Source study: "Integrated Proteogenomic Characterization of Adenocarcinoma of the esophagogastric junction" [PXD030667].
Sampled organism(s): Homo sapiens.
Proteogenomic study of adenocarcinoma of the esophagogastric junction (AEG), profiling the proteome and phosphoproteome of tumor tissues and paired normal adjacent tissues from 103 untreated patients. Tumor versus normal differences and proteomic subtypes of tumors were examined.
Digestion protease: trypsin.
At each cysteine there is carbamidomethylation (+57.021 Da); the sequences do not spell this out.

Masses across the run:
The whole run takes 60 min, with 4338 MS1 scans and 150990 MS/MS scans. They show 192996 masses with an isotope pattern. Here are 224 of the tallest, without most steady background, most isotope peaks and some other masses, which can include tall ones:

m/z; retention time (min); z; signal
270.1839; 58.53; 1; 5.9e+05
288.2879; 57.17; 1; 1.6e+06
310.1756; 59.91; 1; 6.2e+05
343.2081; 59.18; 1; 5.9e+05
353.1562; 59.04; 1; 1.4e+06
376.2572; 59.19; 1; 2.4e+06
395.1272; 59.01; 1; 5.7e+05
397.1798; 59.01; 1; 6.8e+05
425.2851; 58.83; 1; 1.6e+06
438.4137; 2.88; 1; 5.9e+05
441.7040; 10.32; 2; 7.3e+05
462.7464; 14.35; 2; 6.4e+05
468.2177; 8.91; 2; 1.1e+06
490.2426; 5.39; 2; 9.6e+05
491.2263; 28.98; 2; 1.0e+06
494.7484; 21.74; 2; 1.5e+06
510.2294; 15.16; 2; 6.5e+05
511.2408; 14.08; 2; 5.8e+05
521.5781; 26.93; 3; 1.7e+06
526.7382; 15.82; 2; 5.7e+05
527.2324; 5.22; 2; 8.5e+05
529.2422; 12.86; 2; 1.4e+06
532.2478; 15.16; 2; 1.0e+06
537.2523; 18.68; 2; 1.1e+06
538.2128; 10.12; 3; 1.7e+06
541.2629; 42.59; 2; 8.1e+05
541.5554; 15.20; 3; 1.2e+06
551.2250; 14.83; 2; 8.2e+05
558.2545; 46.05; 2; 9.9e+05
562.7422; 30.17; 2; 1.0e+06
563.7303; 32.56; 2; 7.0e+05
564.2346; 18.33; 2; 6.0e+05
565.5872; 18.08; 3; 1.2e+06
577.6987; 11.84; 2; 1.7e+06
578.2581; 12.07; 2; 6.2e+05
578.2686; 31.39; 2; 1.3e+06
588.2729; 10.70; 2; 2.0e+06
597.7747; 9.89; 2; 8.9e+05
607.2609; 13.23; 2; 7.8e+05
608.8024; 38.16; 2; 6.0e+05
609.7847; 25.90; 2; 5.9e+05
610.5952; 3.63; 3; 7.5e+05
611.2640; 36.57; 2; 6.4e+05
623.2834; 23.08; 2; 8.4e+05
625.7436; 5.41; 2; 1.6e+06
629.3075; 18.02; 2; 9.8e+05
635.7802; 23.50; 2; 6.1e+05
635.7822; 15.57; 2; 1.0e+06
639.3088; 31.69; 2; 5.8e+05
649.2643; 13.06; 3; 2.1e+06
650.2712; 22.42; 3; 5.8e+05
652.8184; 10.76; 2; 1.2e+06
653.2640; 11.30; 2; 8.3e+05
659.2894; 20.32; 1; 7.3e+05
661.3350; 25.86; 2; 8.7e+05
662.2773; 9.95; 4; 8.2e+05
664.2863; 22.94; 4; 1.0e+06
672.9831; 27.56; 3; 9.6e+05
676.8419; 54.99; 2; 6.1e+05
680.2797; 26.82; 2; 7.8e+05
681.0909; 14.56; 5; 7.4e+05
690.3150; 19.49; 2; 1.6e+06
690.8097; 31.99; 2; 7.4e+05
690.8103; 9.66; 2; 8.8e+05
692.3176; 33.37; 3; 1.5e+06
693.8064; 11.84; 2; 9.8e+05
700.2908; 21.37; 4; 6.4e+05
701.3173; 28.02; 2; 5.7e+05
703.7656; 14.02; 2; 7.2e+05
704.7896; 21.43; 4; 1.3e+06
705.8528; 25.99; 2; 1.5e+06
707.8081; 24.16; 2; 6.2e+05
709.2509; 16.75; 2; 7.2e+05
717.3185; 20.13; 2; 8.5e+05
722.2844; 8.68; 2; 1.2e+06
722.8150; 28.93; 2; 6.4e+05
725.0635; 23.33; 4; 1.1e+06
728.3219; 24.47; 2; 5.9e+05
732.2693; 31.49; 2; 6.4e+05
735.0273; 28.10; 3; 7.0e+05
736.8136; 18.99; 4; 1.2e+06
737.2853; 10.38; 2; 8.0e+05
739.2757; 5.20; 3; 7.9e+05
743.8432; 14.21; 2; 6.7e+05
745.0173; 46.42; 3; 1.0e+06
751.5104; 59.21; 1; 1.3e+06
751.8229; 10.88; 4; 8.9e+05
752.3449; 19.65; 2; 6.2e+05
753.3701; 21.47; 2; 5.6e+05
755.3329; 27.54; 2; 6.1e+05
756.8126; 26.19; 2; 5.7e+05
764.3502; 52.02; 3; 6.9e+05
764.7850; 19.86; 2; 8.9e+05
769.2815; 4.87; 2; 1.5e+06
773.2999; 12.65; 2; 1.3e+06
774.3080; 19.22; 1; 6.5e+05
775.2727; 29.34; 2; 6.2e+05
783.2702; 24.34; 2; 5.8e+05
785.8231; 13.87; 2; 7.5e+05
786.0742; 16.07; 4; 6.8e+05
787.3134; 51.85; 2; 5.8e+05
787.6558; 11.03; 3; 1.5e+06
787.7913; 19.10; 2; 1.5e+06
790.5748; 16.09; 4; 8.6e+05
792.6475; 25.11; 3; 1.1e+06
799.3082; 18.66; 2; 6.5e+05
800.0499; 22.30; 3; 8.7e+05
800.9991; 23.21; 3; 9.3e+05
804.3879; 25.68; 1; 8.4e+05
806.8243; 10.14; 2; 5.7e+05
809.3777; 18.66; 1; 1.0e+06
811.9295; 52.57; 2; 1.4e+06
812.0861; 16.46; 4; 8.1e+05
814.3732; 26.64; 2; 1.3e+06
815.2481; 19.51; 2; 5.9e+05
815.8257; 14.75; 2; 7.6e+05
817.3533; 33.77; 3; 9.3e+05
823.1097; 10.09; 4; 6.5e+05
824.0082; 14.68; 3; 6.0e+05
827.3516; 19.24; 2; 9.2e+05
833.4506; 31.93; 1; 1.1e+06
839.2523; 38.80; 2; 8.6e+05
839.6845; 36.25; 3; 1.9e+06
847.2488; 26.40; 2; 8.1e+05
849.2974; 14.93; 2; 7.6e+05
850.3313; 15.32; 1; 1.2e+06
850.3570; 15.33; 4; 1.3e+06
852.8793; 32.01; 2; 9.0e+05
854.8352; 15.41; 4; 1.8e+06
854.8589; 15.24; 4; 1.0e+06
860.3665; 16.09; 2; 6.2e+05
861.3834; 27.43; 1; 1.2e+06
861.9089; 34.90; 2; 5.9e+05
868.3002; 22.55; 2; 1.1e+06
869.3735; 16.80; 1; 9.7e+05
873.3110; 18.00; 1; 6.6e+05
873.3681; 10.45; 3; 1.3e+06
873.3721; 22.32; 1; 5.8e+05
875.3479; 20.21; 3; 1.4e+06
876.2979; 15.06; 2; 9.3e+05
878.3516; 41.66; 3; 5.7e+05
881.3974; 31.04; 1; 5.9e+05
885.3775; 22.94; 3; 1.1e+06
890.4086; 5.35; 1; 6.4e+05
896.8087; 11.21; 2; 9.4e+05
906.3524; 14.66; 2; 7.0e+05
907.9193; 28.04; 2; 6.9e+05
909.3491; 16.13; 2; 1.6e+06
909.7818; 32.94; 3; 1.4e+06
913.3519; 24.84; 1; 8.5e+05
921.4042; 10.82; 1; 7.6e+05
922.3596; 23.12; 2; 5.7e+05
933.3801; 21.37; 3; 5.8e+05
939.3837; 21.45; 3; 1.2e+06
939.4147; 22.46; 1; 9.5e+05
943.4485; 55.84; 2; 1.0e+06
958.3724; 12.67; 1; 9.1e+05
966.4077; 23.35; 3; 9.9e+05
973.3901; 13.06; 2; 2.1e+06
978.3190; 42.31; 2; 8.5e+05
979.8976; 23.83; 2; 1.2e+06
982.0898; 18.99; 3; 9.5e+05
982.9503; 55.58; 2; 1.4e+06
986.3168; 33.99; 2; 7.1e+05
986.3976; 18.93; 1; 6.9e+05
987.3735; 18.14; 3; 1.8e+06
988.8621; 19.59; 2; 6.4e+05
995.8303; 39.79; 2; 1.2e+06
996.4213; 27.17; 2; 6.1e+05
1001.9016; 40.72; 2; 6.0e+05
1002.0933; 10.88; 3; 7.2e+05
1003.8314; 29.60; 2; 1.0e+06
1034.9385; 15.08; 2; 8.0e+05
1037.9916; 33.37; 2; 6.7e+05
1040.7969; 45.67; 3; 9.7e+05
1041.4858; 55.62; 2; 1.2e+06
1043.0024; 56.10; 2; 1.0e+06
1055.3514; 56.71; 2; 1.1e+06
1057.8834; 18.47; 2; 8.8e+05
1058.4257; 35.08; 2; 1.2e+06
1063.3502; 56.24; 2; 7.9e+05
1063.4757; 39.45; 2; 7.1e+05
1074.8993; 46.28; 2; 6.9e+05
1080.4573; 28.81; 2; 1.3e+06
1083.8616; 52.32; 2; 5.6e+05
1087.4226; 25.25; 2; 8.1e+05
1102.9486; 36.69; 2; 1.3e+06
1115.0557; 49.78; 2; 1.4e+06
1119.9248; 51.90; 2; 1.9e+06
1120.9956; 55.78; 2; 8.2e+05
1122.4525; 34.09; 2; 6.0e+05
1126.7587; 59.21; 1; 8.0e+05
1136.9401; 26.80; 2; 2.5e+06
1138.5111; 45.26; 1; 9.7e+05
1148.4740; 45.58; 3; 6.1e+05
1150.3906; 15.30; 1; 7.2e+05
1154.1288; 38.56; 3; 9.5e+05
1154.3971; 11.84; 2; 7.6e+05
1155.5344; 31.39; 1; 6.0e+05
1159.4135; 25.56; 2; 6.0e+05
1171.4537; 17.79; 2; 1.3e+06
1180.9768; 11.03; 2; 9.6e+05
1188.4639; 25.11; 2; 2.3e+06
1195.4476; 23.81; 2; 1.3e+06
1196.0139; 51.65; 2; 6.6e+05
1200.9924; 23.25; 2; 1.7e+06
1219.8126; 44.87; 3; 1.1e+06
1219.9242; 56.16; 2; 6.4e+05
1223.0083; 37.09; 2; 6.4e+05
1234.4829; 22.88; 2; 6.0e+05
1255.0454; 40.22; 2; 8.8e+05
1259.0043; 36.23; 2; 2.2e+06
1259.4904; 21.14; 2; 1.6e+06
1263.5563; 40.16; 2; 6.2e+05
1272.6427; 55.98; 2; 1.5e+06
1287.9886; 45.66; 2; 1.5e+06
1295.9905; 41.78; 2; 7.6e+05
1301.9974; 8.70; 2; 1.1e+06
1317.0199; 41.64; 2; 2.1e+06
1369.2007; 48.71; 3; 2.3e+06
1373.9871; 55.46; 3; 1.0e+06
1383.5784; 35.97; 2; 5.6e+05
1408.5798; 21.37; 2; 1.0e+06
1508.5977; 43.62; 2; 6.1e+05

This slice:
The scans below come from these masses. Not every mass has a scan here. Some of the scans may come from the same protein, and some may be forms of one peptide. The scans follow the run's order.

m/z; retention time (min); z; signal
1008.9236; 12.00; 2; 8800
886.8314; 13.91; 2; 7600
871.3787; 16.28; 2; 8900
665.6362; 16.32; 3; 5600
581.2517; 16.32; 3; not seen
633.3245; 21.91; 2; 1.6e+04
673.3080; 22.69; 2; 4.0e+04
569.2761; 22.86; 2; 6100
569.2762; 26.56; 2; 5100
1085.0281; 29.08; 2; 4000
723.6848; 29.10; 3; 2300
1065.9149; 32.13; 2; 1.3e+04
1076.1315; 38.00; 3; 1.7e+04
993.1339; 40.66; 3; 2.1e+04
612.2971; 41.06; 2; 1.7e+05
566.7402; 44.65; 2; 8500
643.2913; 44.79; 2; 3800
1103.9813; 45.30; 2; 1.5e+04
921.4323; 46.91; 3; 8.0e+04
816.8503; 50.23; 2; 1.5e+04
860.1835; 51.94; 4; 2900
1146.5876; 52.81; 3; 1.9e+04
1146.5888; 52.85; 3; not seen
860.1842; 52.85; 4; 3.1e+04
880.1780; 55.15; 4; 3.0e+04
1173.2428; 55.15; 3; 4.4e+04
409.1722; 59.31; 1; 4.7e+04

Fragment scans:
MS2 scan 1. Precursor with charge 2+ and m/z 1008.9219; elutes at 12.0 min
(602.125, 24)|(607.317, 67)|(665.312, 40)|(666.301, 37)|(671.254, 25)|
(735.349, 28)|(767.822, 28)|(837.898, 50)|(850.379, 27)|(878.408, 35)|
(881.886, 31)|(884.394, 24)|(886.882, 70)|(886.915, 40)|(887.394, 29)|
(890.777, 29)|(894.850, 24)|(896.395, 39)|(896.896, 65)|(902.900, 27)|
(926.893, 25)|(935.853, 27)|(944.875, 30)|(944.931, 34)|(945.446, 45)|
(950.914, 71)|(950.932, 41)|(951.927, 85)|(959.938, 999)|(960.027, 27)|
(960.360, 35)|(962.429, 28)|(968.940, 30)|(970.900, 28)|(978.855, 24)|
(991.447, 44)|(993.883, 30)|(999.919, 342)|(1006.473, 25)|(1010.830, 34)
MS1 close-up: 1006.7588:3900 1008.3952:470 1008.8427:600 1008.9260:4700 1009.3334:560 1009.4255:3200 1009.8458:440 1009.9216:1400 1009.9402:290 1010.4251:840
Candidates:
- EDLQS(ph)SRDRDETPSSSK, probability 45%
- EDLQSS(ph)RDRDETPSSSK, probability 40%
Fragment assignments, taking the likeliest candidate: precursor-98^2+ (959.938), precursor-18^2+ (999.919), y15^2+ (886.882), y15-98^2+ (837.898), y7 (735.349), y8 (850.379), y9 (1006.473)

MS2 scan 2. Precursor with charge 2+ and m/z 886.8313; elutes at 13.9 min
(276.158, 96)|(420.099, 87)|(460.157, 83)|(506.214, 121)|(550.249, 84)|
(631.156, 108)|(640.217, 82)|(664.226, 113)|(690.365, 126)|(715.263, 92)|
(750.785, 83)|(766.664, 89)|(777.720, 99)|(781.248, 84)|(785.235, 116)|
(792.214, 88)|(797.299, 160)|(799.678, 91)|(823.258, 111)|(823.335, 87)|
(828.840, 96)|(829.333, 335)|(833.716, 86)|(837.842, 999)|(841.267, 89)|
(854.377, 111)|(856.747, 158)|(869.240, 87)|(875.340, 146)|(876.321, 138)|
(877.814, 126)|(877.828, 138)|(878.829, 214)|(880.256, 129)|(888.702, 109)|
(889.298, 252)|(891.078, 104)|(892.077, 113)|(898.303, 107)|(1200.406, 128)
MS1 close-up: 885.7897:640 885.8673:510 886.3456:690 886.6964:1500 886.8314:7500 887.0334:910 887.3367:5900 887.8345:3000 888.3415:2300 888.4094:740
Candidates:
- TGDADLSHTS(ph)SDDESR, probability 20%
- TGDADLSHTSS(ph)DDESR, probability 15%
- TGDADLSHT(ph)SSDDESR, probability 15%
- TGDADLS(ph)HTSSDDESR, probability 5%
Fragment assignments, taking the likeliest candidate: precursor-98^2+ (837.842), precursor-18^2+ (877.828), y10 (1200.406), y4 (506.214), b15-98^2+ (750.785)

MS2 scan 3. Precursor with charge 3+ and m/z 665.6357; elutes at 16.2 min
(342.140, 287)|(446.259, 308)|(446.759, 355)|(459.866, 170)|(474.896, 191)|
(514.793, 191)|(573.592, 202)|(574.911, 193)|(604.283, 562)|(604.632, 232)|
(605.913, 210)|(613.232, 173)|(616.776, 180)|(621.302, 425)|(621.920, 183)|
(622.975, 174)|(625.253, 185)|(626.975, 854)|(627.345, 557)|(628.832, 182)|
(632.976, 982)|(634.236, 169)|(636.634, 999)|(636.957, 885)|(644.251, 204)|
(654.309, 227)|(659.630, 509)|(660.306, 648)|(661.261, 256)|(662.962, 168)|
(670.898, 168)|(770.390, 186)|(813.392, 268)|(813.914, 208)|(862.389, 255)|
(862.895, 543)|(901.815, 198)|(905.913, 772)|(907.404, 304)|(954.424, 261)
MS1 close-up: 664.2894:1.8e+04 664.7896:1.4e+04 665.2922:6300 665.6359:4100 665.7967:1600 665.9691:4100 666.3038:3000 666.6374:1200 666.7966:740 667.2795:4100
Candidates:
- SPSSESS(ph)PQHPTPPARPR, probability 45%
- SPSSES(ph)SPQHPTPPARPR, probability 25%
- SPSS(ph)ESSPQHPTPPARPR, probability 15%
Fragment assignments, taking the likeliest candidate: precursor-98^3+ (632.976), y16^2+ (905.913), y11^2+ (627.345), precursor-18^3+ (659.630), y8^2+ (446.259), b16-98^2+ (813.392), y17^2+ (954.424), b16^2+ (862.389), b7-98 (644.251), y9^2+ (514.793)

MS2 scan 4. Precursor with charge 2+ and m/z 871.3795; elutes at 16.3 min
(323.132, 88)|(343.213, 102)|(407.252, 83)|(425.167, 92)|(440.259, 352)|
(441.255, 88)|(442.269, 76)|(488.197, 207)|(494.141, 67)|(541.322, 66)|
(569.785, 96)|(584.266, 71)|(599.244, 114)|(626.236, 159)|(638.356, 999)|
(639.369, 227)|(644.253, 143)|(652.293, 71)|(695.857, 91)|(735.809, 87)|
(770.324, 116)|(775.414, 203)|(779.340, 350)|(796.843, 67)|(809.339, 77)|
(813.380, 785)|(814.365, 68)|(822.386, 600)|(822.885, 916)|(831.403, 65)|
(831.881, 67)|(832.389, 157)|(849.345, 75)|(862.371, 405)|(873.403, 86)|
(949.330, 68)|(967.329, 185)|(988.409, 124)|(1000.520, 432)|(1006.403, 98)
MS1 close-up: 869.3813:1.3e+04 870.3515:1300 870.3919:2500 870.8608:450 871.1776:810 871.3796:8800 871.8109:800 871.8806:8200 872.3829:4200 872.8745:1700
Candidates:
- SPSSESS(ph)PQHPTPPAR, probability 95%
Fragment assignments: y6 (638.356), precursor-98^2+ isotope (822.885), precursor-98^2+ (822.386), y9 (1000.520), precursor-18^2+ (862.371), y4 (440.259), y14^2+ (779.340), b5 (488.197), y7 (775.414), b9 (967.329), b7-98 (644.253), y14-18^2+ (770.324), y3 (343.213), b10-98 (1006.403), y13^2+ (735.809), y10^2+ (584.266), b9-18 (949.330)

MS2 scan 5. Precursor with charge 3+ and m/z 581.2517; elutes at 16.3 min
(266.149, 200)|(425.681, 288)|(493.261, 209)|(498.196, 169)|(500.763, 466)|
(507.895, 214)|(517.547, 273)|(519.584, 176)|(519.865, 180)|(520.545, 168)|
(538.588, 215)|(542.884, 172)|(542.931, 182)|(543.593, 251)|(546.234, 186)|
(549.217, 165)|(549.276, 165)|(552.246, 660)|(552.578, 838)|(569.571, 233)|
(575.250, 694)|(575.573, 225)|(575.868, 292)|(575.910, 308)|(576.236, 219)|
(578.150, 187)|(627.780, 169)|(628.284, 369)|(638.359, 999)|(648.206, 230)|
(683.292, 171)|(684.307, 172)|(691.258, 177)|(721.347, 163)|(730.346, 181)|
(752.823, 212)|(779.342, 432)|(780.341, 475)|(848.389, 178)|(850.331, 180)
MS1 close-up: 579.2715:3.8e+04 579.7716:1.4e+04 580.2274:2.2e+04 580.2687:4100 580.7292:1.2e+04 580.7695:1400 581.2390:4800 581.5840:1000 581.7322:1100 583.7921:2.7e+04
Candidates:
- SPSSESS(ph)PQHPTPPAR, probability 35%
- SPSSES(ph)SPQHPTPPAR, probability 15%
Fragment assignments, taking the likeliest candidate: y6 (638.359), precursor-18^3+ (575.250), b11-98^2+ (552.246), y9^2+ (500.763), y14^2+ (779.342), precursor-17^3+ isotope (575.910), precursor-17^3+ (575.573), internal PPA (266.149), y14-98^2+ (730.346), y12-18^2+ (683.292), y11^2+ (627.780)

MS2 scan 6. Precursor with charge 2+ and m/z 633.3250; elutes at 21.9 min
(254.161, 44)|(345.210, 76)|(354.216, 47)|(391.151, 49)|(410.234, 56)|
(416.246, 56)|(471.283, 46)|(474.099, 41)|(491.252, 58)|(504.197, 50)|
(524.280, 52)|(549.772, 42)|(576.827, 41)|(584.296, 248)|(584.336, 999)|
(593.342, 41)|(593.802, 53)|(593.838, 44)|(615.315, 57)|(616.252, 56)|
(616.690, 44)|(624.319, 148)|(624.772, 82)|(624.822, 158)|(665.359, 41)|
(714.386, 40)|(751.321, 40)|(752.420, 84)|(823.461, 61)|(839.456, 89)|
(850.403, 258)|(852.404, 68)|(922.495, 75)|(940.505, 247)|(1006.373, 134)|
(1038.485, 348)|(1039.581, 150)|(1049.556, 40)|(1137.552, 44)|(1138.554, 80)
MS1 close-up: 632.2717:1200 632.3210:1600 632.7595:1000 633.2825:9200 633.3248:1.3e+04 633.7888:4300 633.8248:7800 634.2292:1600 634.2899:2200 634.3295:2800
Candidates:
- KVTSPLQS(ph)PTK, probability 98%
Fragment assignments: precursor-98^2+ (584.336), y9 (1038.485), y7 (850.403), y9-98 (940.505), precursor-17^2+ (624.822), y10-98 (1039.581), precursor-18^2+ (624.319), y8-98 (839.456), y7-98 (752.420), y3 (345.210), b8-98 (823.461), b4 (416.246), y10 (1137.552)

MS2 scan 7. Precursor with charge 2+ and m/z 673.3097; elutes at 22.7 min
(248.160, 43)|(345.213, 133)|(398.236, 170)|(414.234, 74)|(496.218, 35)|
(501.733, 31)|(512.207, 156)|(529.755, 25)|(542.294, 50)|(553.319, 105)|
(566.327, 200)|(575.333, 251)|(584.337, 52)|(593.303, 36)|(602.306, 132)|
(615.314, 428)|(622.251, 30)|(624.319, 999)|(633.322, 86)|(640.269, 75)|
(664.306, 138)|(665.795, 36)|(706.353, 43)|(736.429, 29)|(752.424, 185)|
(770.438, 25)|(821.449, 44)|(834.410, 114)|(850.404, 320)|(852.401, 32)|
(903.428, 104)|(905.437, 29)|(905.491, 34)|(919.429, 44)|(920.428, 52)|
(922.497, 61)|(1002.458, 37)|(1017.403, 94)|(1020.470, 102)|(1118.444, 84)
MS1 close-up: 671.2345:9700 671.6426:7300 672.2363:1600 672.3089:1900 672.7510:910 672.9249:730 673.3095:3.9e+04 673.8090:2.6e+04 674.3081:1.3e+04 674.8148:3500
Compared with scan 6, the neutral mass is about 79.97 Da heavier. Recurring here: scan 6's y3 and y7. Shifted by that mass: scan 6's b4 to 496.218, y9 to 1118.444.
Candidates:
- KVTS(ph)PLQS(ph)PTK, probability 99%
Fragment assignments: precursor-98^2+ (624.319), y7 (850.404), y7-98 (752.424), b4-98 (398.236), y4 (512.207), precursor-18^2+ (664.306), y3 (345.213), b7 (834.410), b8-98 (903.428), y9-98 (1020.470), y8 (1017.403), y9 (1118.444), y5 (640.269), y4-98 (414.234), y5-98 (542.294), y8-98 (919.429), y2 (248.160), b6 (706.353), b4 (496.218), b7-98 (736.429)

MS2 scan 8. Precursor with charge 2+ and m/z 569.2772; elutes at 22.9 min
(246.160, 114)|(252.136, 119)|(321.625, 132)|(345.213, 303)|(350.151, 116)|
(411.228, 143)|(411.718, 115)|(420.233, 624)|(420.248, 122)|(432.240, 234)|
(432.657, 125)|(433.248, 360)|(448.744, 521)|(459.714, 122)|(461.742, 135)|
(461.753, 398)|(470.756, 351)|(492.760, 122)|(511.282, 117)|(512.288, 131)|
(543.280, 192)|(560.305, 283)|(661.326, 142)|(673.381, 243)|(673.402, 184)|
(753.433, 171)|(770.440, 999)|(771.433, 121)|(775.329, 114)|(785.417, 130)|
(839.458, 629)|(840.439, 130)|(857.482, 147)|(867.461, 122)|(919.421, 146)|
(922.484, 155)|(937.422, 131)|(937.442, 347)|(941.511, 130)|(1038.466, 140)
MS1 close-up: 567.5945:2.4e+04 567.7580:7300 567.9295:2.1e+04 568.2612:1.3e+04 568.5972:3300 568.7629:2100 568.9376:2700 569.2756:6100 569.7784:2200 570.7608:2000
Candidates:
- VTS(ph)PLQSPTK, probability 99%
Fragment assignments: y7 (770.440), y8-98 (839.458), y8-98^2+ (420.233), y9-98^2+ (470.756), y8 (937.442), y3 (345.213), y5 (560.305), y6 (673.381), y4 (432.240), y5-17 (543.280), y8-18 (919.421), b7-18 (775.329)

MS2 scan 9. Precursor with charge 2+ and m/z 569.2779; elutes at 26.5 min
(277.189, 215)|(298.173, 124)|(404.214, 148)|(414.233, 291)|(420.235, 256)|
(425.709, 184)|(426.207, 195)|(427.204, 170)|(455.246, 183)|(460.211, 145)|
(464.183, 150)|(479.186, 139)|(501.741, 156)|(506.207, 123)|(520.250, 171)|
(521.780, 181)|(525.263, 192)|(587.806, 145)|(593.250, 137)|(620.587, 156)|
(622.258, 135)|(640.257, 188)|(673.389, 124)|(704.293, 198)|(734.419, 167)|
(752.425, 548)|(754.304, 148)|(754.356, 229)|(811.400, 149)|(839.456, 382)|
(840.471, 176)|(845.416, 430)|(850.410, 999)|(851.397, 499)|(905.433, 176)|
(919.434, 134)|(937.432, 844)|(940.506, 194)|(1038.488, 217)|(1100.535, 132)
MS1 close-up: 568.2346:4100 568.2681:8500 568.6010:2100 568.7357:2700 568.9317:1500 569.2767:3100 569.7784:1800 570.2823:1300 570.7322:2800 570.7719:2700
Candidates:
- VTSPLQS(ph)PTK, probability 65%
- VTSPLQSPT(ph)K, probability 25%
Fragment assignments, taking the likeliest candidate: y7 (850.410), y8 (937.432), y7-98 (752.425), y8-98 (839.456), y4-98 (414.233), y8-98^2+ (420.235), y9 (1038.488), y7^2+ isotope (426.207), y9-98 (940.506), y7^2+ (425.709), y8-18^2+ (460.211), y5-18 (622.258), y8-18 (919.434)

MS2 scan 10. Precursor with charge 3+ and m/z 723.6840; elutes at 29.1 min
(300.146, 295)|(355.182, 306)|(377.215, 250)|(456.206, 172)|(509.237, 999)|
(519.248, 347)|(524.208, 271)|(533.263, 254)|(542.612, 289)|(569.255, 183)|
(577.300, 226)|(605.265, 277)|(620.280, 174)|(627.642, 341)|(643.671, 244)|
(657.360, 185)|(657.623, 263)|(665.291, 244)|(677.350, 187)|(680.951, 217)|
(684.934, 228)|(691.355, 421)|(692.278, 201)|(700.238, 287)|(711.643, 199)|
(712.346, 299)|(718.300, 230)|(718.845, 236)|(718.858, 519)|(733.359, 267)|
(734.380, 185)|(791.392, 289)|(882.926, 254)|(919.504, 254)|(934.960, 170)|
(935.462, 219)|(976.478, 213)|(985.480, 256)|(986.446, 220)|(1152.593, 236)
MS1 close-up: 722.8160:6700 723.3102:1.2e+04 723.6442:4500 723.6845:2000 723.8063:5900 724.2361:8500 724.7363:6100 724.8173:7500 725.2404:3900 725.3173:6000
Candidates: unassigned

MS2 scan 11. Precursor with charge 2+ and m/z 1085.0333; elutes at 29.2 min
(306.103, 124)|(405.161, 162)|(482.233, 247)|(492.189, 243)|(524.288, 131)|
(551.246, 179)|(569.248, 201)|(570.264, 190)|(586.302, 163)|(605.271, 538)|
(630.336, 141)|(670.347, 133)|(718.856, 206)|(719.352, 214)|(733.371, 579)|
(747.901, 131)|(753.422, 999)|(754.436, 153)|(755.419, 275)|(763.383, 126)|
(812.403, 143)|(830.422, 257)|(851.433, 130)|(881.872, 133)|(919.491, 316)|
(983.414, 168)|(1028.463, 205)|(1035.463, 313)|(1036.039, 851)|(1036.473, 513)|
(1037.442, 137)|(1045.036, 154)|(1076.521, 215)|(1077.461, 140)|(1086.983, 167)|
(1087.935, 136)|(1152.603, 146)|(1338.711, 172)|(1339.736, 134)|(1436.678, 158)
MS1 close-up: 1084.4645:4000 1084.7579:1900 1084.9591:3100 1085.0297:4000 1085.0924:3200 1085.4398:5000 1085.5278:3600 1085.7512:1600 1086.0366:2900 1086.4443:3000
Candidates:
- LSTSESKPPPQPS(ph)PPTSPVR, probability 90%
Fragment assignments: y7 (753.422), precursor-98^2+ (1036.039), b7 (733.371), b6 (605.271), y9-98 (919.491), b8 (830.422), precursor-17^2+ (1076.521), y13^2+ isotope (719.352), y13^2+ (718.856), y13-98 (1338.711), internal STSE (405.161), y13 (1436.678), b11 (1152.603), b8-18 (812.403), y10-98^2+ (524.288)

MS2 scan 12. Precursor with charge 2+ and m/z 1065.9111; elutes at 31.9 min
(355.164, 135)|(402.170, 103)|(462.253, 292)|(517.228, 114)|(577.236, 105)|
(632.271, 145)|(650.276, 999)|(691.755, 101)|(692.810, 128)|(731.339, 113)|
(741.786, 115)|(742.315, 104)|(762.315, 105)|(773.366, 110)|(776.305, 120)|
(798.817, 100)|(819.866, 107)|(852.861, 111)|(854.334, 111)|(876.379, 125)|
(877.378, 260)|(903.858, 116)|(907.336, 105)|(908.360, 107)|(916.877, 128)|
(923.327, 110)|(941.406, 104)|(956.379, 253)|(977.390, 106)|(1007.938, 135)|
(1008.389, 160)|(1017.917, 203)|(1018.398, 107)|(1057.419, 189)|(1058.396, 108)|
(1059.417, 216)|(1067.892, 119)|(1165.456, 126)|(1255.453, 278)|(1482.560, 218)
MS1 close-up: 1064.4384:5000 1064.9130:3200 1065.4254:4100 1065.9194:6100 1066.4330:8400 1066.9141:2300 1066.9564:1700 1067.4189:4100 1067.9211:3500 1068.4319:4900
Candidates:
- RHS(ph)VSEMTSCPEPQGFSD, probability 75%
- RHSVS(ph)EMTSCPEPQGFSD, probability 15%
Fragment assignments, taking the likeliest candidate: y6 (650.276), b4-98 (462.253), b10 (1255.453), b8 (1008.389), y6-18 (632.271), y8 (876.379), b6 (776.305), y9-18 (1018.398), b7 (907.336)

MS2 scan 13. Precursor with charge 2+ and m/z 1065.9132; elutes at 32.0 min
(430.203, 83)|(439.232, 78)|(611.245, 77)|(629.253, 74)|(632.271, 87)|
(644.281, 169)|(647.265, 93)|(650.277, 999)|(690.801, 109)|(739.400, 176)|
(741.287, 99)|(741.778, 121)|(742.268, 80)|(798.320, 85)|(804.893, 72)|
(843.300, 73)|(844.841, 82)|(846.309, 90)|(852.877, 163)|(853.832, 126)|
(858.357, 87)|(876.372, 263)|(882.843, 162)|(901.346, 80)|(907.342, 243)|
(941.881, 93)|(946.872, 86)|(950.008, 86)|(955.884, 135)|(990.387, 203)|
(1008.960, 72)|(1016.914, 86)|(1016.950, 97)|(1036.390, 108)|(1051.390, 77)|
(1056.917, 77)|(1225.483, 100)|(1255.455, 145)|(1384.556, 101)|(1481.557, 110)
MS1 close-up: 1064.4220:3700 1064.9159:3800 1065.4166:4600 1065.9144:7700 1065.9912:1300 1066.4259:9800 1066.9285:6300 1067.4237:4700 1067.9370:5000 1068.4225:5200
Candidates:
- RHS(ph)VSEMTSCPEPQGFSD, probability 60%
- RHSVS(ph)EMTSCPEPQGFSD, probability 25%
Fragment assignments, taking the likeliest candidate: y6 (650.277), y8 (876.372), b7 (907.342), b8-18 (990.387), b10 (1255.455), b16^2+ (955.884), b14^2+ (853.832), b12 (1481.557), y9 (1036.390), b12^2+ (741.287), b5 (647.265), y6-18 (632.271), y8-18 (858.357), precursor-98^2+ (1016.914), b16-18^2+ (946.872), b14-18^2+ (844.841), precursor-18^2+ (1056.917), b5-18 (629.253)

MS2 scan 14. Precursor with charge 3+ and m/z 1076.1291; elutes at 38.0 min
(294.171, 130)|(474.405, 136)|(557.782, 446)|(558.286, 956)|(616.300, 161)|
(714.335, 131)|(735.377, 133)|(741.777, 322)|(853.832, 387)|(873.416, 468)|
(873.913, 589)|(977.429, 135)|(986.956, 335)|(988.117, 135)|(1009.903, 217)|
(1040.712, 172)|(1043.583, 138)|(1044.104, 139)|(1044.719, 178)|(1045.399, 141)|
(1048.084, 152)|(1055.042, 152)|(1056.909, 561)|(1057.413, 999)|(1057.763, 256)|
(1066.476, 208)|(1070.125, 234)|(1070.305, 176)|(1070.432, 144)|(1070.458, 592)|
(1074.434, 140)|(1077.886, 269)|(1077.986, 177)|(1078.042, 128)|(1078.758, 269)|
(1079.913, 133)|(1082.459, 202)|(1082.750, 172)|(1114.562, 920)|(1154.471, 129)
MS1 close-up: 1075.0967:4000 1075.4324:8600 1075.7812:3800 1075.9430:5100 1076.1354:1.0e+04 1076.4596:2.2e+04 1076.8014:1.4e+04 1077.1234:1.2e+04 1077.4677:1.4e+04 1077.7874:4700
Candidates:
- RHSVS(ph)EMTSCPEPQGFSDPPGQGPTGTFR, probability 20%
- RHS(ph)VSEMTSCPEPQGFSDPPGQGPTGTFR, probability 20%
- RHSVSEMTS(ph)CPEPQGFSDPPGQGPTGTFR, probability 15%
- RHSVSEMT(ph)SCPEPQGFSDPPGQGPTGTFR, probability 5%
Fragment assignments, taking the likeliest candidate: b18^2+ isotope (1057.413), y11 (1114.562), precursor-17^3+ (1070.458), y17^2+ isotope (873.913), b18^2+ (1056.909), y17^2+ (873.416), y11^2+ (557.782), b14^2+ (853.832), precursor-18^3+ (1070.125), y20^2+ (1066.476), y7 (735.377)

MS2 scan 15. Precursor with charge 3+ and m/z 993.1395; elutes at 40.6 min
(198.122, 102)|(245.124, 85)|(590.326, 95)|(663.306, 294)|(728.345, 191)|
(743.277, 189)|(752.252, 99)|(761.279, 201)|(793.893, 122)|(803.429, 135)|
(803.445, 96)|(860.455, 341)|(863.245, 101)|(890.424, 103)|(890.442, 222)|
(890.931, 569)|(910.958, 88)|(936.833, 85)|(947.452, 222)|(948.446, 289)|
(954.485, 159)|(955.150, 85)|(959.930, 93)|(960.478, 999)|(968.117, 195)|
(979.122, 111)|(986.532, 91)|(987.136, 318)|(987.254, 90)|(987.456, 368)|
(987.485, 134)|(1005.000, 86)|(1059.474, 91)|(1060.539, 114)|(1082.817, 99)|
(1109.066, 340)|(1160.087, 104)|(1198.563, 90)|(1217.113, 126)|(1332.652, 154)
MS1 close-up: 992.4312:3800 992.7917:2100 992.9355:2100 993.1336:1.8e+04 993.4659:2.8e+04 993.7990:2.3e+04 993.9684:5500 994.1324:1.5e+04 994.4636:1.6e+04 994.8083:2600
Candidates:
- SKS(ph)YNTPLLNPVQEHEAEGAAAGGTSIR, probability 60%
- S(ph)KSYNTPLLNPVQEHEAEGAAAGGTSIR, probability 15%
- SKSYNT(ph)PLLNPVQEHEAEGAAAGGTSIR, probability 10%
Fragment assignments, taking the likeliest candidate: precursor-98^3+ (960.478), precursor-17^3+ (987.456), y10 (860.455), y22^2+ (1109.066), precursor-18^3+ (987.136), b6-98 (663.306), y19^2+ (947.452), y18^2+ (890.442), b6 (761.279), y15^2+ (728.345), b6-18 (743.277), y26-98^2+ (1332.652), y12 (1060.539), b2-18 (198.122), y9 (803.445), y6 (590.326), b9-98 (986.532), b18^2+ (1059.474), b10 (1198.563)

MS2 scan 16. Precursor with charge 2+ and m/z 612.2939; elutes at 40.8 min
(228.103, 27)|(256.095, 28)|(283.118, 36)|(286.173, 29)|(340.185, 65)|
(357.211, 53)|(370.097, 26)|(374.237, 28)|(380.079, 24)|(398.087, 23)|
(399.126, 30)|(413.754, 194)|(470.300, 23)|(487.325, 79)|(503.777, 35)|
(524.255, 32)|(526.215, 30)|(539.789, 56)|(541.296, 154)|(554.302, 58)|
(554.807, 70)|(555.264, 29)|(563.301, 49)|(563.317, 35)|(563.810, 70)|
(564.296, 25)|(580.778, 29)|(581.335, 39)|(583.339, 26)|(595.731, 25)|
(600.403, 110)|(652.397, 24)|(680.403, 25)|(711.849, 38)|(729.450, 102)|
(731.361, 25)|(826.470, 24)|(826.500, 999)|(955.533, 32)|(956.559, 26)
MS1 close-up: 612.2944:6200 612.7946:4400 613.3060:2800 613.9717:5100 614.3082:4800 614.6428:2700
Candidates:
- S(ph)TEPELIQVK, probability 85%
- ST(ph)EPELIQVK, probability 15%
Fragment assignments, taking the likeliest candidate: y7 (826.500), y7^2+ (413.754), y5 (600.403), y6 (729.450), y4 (487.325), internal PEL (340.185), y3-17 (357.211), precursor-98^2+ (563.317), y8 (955.533), b5-98 (526.215), y3 (374.237), a3 (370.097), b3-18 (380.079), y4-17 (470.300)

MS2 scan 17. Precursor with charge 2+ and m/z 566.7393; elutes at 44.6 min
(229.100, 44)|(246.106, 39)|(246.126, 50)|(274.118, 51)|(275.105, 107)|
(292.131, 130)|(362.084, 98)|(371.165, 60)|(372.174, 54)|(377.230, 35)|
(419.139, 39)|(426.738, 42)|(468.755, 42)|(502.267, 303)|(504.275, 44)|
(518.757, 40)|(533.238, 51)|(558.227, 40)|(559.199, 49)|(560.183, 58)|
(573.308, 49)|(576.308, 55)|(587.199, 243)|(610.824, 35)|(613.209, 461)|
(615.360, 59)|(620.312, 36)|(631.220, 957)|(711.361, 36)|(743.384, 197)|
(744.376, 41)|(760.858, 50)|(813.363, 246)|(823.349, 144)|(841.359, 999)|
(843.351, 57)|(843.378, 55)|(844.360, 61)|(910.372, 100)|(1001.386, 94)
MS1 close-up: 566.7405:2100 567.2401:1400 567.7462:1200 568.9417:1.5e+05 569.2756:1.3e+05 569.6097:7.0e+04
Candidates:
- HGS(ph)PTAPICL, probability 99%
Fragment assignments: b8 (841.359), b6 (631.220), b6-18 (613.209), y4 (502.267), a8 (813.363), b8-98 (743.384), b8-18 (823.349), y2 (292.131), b3 (362.084), b9 (1001.386), b5 (560.183), y2-18 (274.118), y5 (573.308), precursor-17^2+ (558.227)

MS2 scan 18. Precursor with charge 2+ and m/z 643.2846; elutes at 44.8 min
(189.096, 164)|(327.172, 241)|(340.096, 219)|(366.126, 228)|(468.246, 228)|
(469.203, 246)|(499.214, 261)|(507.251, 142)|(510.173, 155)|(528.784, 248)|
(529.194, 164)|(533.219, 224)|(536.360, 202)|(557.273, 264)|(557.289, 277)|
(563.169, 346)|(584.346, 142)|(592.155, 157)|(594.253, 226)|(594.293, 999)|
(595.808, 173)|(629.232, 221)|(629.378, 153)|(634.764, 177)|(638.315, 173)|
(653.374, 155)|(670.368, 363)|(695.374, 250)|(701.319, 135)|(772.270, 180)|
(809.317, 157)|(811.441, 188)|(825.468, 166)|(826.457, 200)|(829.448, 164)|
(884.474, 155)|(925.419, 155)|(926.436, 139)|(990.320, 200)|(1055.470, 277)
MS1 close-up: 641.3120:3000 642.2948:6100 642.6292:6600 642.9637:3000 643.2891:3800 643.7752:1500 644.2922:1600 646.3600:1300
Candidates:
- S(ph)FSDVLPESPK, probability 70%
- SFS(ph)DVLPESPK, probability 20%
Fragment assignments, taking the likeliest candidate: precursor-98^2+ (594.293), y6 (670.368), y5 (557.289), precursor-17^2+ (634.764), y8 (884.474)

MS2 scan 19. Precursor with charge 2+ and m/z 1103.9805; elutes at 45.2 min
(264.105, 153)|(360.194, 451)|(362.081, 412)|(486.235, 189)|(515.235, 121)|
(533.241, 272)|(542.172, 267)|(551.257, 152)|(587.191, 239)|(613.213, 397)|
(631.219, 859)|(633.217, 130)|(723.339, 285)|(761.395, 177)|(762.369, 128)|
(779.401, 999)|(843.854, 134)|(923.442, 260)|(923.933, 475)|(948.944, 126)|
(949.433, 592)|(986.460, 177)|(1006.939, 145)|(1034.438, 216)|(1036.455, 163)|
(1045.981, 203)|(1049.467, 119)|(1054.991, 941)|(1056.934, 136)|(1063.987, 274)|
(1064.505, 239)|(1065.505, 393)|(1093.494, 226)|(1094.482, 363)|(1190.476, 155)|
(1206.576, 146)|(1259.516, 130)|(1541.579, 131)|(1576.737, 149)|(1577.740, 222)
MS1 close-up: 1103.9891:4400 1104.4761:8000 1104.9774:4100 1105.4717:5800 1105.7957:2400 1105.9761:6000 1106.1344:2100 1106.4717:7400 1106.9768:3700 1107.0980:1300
Relative to scan 17, the neutral mass is about 1074.48 Da heavier. The peaks in common include scan 17's b3 and b6. Shifted by that mass: that scan's y4 to 1576.737 (y14 here).
Candidates:
- HGS(ph)PTAPICLGSPEFTDQGR, probability 99%
Fragment assignments: precursor-98^2+ (1054.991), b6 (631.219), y8 (949.433), y3 (360.194), b3 (362.081), b6-18 (613.213), y6 (723.339), b6-98 (533.241), b5-18 (542.172), y17^2+ (923.442), y10 (1093.494), y14 isotope (1577.740), y19-98^2+ (986.460), y9 (1036.455), b3-98 (264.105), y14 (1576.737), y11 (1206.576), y18^2+ (1006.939)

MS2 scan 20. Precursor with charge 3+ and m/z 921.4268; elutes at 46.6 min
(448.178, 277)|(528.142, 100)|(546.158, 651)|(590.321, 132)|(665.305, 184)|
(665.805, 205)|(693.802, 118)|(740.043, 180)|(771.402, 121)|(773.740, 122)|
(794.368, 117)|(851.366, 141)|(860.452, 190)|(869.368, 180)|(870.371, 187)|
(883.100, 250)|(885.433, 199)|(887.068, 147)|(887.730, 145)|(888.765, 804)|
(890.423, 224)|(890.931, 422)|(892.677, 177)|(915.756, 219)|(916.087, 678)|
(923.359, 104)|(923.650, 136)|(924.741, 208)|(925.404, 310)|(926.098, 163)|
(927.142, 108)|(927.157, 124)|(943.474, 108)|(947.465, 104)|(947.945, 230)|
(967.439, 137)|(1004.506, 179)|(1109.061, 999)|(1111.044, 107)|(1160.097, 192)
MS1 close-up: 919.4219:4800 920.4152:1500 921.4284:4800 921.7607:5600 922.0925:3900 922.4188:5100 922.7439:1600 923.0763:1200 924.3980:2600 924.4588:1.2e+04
Candidates:
- S(ph)YNTPLLNPVQEHEAEGAAAGGTSIR, probability 40%
- SYNT(ph)PLLNPVQEHEAEGAAAGGTSIR, probability 10%
- SY(ph)NTPLLNPVQEHEAEGAAAGGTSIR, probability 5%
Fragment assignments, taking the likeliest candidate: y22^2+ (1109.061), precursor-98^3+ (888.765), precursor-17^3+ isotope (916.087), b4 (546.158), y18^2+ isotope (890.931), b4-98 (448.178), y18^2+ (890.423), precursor-17^3+ (915.756), b8-98 (885.433), y10 (860.452), b7 isotope (870.371), b7 (869.368), b7-18 (851.366), y6 (590.321), b7-98 (771.402), y19^2+ (947.465), b4-18 (528.142)

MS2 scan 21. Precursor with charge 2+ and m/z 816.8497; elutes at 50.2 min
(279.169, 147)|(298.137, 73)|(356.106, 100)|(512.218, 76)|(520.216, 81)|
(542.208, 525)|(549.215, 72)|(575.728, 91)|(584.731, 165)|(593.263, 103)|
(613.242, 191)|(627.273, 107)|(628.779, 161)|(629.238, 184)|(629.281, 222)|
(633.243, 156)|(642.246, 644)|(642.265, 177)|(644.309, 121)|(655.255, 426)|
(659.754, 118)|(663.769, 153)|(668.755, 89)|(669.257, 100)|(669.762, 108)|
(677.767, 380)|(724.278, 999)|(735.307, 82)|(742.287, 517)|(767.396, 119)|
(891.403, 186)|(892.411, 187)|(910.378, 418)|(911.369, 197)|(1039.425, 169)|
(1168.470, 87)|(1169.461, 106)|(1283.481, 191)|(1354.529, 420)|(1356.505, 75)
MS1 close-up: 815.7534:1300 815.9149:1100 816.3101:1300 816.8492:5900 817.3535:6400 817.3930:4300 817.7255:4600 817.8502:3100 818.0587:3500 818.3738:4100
Candidates:
- ARS(ph)PYSPAEEDALF, probability 90%
- ARSPY(ph)SPAEEDALF, probability 5%
Fragment assignments, taking the likeliest candidate: b6-18 (724.278), b11^2+ (642.246), internal PAEED (542.208), b6 (742.287), b5 (655.255), b12 (1354.529), b8 (910.378), b12^2+ (677.767), b12-98^2+ isotope (629.281), b11 (1283.481), internal PAEEDA (613.242), y8 isotope (892.411), y8 (891.403), b9 (1039.425), b10^2+ (584.731), b12-98^2+ (628.779), b11-18^2+ (633.243), y2 (279.169), b6-98 (644.309), b12-17^2+ isotope (669.762), b11-98^2+ (593.263), b12-17^2+ (669.257), b10-18^2+ (575.728), b12-18^2+ (668.755), b10 (1168.470), b9^2+ (520.216), internal PAE (298.137)

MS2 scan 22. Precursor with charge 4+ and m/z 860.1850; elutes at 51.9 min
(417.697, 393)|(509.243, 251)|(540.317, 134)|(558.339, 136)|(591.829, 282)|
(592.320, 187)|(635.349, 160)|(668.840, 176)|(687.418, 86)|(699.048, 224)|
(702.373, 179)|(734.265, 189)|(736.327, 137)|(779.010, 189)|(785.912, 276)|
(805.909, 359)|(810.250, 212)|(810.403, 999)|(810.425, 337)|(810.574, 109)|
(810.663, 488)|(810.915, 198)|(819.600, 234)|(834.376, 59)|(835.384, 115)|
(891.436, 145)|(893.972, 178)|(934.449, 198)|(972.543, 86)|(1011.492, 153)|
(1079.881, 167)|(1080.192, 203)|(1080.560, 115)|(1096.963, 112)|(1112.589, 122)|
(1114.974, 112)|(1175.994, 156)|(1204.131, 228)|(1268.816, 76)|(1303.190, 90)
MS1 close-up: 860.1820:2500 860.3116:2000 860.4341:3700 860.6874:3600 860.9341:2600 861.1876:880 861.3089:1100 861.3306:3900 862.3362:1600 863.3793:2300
Candidates:
- TVPLFPHPPVPSLSTSESKPPPQPSPPTS(ph)PVR, probability 80%
- TVPLFPHPPVPSLSTSESKPPPQPSPPT(ph)SPVR, probability 5%
Fragment assignments, taking the likeliest candidate: b11^2+ (591.829), y9^2+ (509.243), y17^2+ (934.449), internal PLFPH (592.320), b17^2+ (893.972), y30^3+ (1079.881), b12^2+ (635.349), y6 (736.327), b5 (558.339), b5-18 (540.317), b25^2+ (1303.190)

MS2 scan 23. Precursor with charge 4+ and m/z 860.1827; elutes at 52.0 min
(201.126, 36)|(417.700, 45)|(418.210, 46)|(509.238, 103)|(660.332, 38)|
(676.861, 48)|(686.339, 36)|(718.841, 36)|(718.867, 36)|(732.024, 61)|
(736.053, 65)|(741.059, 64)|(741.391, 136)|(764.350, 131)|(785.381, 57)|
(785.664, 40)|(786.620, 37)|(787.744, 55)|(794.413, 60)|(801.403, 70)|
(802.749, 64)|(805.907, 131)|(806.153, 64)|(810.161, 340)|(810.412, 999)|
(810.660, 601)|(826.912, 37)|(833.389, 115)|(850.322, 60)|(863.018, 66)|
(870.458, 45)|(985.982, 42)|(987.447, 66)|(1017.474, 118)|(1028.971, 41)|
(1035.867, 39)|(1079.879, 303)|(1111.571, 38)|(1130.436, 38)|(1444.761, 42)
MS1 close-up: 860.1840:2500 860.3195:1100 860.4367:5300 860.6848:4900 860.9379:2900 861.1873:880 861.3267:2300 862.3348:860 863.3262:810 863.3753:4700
Candidates:
- TVPLFPHPPVPSLSTSESKPPPQPSPPTS(ph)PVR, probability 55%
- TVPLFPHPPVPSLSTSESKPPPQPSPPT(ph)SPVR, probability 5%
Fragment assignments, taking the likeliest candidate: y30^4+ isotope (810.412), y30^4+ 2nd isotope (810.660), y30^4+ (810.161), y30^3+ (1079.879), y9 (1017.474), y7 (833.389), y9^2+ (509.238), b2 (201.126), y13^2+ (718.841)

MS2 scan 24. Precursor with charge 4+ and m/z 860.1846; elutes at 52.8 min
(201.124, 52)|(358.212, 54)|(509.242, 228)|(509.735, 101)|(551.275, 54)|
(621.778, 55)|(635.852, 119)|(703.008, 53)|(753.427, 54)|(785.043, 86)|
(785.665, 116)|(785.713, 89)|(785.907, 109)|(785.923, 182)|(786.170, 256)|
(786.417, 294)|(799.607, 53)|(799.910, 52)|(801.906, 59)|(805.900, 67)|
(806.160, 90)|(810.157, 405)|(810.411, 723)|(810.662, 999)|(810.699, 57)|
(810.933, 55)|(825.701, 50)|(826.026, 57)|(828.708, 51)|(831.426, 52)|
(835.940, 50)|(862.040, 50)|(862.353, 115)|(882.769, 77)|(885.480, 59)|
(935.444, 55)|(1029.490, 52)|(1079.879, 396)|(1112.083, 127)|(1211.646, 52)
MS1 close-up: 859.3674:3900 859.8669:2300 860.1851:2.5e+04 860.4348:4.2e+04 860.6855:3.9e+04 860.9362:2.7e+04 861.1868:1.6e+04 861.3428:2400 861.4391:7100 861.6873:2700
Candidates:
- TVPLFPHPPVPSLSTSESKPPPQPS(ph)PPTSPVR, probability 40%
- TVPLFPHPPVPSLSTSESKPPPQPSPPTS(ph)PVR, probability 5%
Fragment assignments, taking the likeliest candidate: y30^4+ 2nd isotope (810.662), y30^4+ isotope (810.411), y30^4+ (810.157), y30^3+ (1079.879), y9^2+ (509.242), b15^2+ (785.923), y22^3+ (785.043), y25^3+ (882.769), y17-98^2+ (885.480), y15^3+ (551.275), internal PLF (358.212), y7 (753.427), b2 (201.124)

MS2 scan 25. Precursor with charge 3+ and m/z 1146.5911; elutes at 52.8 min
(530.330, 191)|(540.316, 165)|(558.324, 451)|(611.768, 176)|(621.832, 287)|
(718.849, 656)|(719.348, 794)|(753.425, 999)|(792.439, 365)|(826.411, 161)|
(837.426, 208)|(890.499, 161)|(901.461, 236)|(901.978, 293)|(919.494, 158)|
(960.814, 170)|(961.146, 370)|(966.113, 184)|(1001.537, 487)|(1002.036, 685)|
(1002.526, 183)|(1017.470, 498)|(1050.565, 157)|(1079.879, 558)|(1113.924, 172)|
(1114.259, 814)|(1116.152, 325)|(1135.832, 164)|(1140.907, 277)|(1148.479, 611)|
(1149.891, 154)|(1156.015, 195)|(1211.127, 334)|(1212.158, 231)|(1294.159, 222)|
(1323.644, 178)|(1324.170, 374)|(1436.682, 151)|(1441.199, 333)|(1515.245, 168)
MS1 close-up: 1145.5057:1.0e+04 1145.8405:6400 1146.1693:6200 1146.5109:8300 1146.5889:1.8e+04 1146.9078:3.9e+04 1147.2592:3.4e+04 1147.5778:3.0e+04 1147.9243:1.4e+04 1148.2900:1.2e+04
Relative to scan 11, this peptide measures about 1268.70 Da heavier. The peaks in common include that scan's y7, y13 and y13^2+.
Candidates:
- TVPLFPHPPVPSLSTSESKPPPQPS(ph)PPTSPVR, probability 55%
Fragment assignments: y7 (753.425), y13^2+ isotope (719.348), b19^2+ isotope (1002.036), y13^2+ (718.849), y30^3+ (1079.879), y9 (1017.470), b19^2+ (1001.537), b5 (558.324), b7 (792.439), b23^2+ (1211.127), precursor-17^3+ (1140.907), b25-98^2+ (1294.159), a5 (530.330), y25^2+ (1323.644), precursor-98^3+ (1113.924), b5-18 (540.316), y15^2+ (826.411), y9-98 (919.494), y13 (1436.682)

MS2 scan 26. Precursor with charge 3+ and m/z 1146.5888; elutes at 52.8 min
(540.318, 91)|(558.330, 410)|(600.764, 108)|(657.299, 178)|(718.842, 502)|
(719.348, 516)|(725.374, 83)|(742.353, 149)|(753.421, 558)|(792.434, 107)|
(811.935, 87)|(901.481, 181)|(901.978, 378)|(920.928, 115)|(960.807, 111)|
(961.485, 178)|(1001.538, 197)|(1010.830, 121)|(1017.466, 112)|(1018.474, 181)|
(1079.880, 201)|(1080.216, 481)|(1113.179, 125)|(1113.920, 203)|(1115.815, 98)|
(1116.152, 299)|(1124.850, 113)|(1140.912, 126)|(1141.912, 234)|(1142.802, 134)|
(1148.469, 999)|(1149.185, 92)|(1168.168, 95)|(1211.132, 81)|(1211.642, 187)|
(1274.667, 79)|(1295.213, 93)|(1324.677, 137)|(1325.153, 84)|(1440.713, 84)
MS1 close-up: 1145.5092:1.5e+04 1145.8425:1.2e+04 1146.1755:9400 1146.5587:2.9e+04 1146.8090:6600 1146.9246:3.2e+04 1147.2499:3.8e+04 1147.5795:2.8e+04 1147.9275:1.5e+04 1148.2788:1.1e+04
Candidates:
- TVPLFPHPPVPSLSTSESKPPPQPS(ph)PPTSPVR, probability 60%
Fragment assignments: y7 (753.421), y13^2+ isotope (719.348), y13^2+ (718.842), y30^3+ isotope (1080.216), b5 (558.330), precursor-98^3+ (1113.920), y30^3+ (1079.880), b19^2+ (1001.538), b23^2+ isotope (1211.642), precursor-17^3+ (1140.912), y9 (1017.466), b7 (792.434), b5-18 (540.318), y27^2+ (1440.713), b23^2+ (1211.132), y25-98^2+ (1274.667)

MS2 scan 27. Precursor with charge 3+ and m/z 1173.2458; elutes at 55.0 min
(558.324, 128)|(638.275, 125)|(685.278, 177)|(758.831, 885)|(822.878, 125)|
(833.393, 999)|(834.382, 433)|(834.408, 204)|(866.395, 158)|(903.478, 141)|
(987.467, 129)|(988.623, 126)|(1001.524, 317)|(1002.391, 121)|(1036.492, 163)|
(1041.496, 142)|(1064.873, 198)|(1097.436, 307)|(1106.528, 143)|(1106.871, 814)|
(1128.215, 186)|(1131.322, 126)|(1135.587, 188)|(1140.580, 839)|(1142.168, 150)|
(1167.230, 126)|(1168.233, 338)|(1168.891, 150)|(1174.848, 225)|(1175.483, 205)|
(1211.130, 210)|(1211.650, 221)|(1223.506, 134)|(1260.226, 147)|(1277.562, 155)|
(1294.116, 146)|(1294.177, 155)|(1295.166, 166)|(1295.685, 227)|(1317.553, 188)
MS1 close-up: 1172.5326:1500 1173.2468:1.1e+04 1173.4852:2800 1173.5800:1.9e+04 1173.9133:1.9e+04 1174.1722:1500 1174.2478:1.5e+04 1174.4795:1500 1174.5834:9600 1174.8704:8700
Candidates:
- TVPLFPHPPVPSLSTSESKPPPQPS(ph)PPTS(ph)PVR, probability 55%
- TVPLFPHPPVPSLSTSESKPPPQPS(ph)PPT(ph)SPVR, probability 5%
Fragment assignments, taking the likeliest candidate: y7 (833.393), y13^2+ (758.831), precursor-98^3+ (1140.580), b19^2+ (1001.524), y9 (1097.436), b23^2+ (1211.130), y15^2+ (866.395), b25-98^2+ (1294.177), y30^3+ (1106.528), b5 (558.324), precursor-18^3+ (1167.230), y14^2+ (822.878)

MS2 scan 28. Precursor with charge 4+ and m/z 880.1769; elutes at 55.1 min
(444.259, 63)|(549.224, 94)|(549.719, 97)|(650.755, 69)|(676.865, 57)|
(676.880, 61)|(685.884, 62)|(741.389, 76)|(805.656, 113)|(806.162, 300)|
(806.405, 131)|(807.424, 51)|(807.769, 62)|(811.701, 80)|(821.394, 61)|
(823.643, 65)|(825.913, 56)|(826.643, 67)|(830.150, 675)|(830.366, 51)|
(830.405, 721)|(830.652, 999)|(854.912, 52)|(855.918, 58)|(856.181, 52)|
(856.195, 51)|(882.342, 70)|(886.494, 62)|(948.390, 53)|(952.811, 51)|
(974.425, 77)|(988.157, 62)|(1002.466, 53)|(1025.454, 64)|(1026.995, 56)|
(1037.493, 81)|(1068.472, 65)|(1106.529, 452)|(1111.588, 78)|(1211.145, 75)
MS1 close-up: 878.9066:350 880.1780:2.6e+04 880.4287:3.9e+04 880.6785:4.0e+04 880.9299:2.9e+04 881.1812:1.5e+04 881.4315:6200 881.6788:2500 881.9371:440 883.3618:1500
Candidates:
- TVPLFPHPPVPSLSTSESKPPPQPS(ph)PPTS(ph)PVR, probability 50%
Fragment assignments: y30^4+ 2nd isotope (830.652), y30^4+ isotope (830.405), y30^4+ (830.150), y30^3+ (1106.529), y9^2+ (549.224), y22^3+ (811.701), y17^2+ (974.425), b23^2+ (1211.145), y19^2+ (1068.472), b23^3+ (807.769)

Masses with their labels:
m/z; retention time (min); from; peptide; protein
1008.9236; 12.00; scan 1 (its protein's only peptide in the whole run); EDLQS(ph)SRDRDETPSSSK (site uncertain); XK (rests on one peptide)
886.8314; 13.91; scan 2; TGDADLSHTS(ph)SDDESR (only a guess); OBSCN, if the peptide is right
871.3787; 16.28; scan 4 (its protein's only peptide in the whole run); SPSSESS(ph)PQHPTPPAR; MAP2K7 (rests on one peptide)
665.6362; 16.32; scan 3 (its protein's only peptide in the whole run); SPSSESS(ph)PQHPTPPARPR (site uncertain); MAP2K7 (rests on one peptide)
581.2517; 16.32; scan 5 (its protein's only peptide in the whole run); SPSSESS(ph)PQHPTPPAR (only a guess); MAP2K7, if the peptide is right (rests on one peptide)
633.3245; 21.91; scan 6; KVTSPLQS(ph)PTK; PLEKHA7
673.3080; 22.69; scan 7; KVTS(ph)PLQS(ph)PTK; PLEKHA7
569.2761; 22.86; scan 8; VTS(ph)PLQSPTK; PLEKHA7
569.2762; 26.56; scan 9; VTSPLQS(ph)PTK (site uncertain); PLEKHA7
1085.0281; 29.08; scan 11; LSTSESKPPPQPS(ph)PPTSPVR; PLEKHA7
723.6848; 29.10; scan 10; unknown; -
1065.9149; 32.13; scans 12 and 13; RHS(ph)VSEMTSCPEPQGFSD (site uncertain); PRR5
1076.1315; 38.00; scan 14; RHSVS(ph)EMTSCPEPQGFSDPPGQGPTGTFR (only a guess); PRR5, if the peptide is right
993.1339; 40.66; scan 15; SKS(ph)YNTPLLNPVQEHEAEGAAAGGTSIR (site uncertain); PRR5
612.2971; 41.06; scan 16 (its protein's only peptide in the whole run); S(ph)TEPELIQVK (site uncertain); SLC1A5 (rests on one peptide)
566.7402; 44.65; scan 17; HGS(ph)PTAPICL; PLEKHA7
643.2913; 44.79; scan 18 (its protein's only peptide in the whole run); S(ph)FSDVLPESPK (site uncertain); GARNL3 (rests on one peptide)
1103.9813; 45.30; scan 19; HGS(ph)PTAPICLGSPEFTDQGR; PLEKHA7
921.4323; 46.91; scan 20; S(ph)YNTPLLNPVQEHEAEGAAAGGTSIR (only a guess); PRR5, if the peptide is right
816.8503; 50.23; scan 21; ARS(ph)PYSPAEEDALF (site uncertain); PLEKHA7
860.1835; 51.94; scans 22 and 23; TVPLFPHPPVPSLSTSESKPPPQPSPPTS(ph)PVR (site uncertain); PLEKHA7
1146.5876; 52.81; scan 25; TVPLFPHPPVPSLSTSESKPPPQPS(ph)PPTSPVR (uncertain); PLEKHA7, if the peptide is right
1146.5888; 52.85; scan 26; TVPLFPHPPVPSLSTSESKPPPQPS(ph)PPTSPVR (uncertain); PLEKHA7, if the peptide is right
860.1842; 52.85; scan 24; TVPLFPHPPVPSLSTSESKPPPQPS(ph)PPTSPVR (only a guess); PLEKHA7, if the peptide is right
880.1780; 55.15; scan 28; TVPLFPHPPVPSLSTSESKPPPQPS(ph)PPTS(ph)PVR (only a guess); PLEKHA7, if the peptide is right
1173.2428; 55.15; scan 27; TVPLFPHPPVPSLSTSESKPPPQPS(ph)PPTS(ph)PVR (uncertain); PLEKHA7, if the peptide is right
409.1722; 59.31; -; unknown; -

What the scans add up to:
- Scans 3 and 4: 2 peptides of Dual specificity mitogen-activated protein kinase kinase 7 (MAP2K7, O14733). These scans cover residues 55-72 of its 419 residues. Scan 5 may belong here too.
- Scans 6, 7, 8, 9, 11, 17, 19, 21 and 22: 7 peptides of Pleckstrin homology domain-containing family A member 7 (PLEKHA7, Q6IQ23). These scans cover residues 361-374, 534-553, 843-874 and 900-910 of its 1121 residues. Scans 23, 24, 25, 26, 27 and 28 may belong here too.
- Scans 12, 13 and 15: 2 peptides of Proline-rich protein 5 (PRR5, P85299). These scans cover residues 252-297 of its 388 residues. Scans 14 and 20 may belong here too.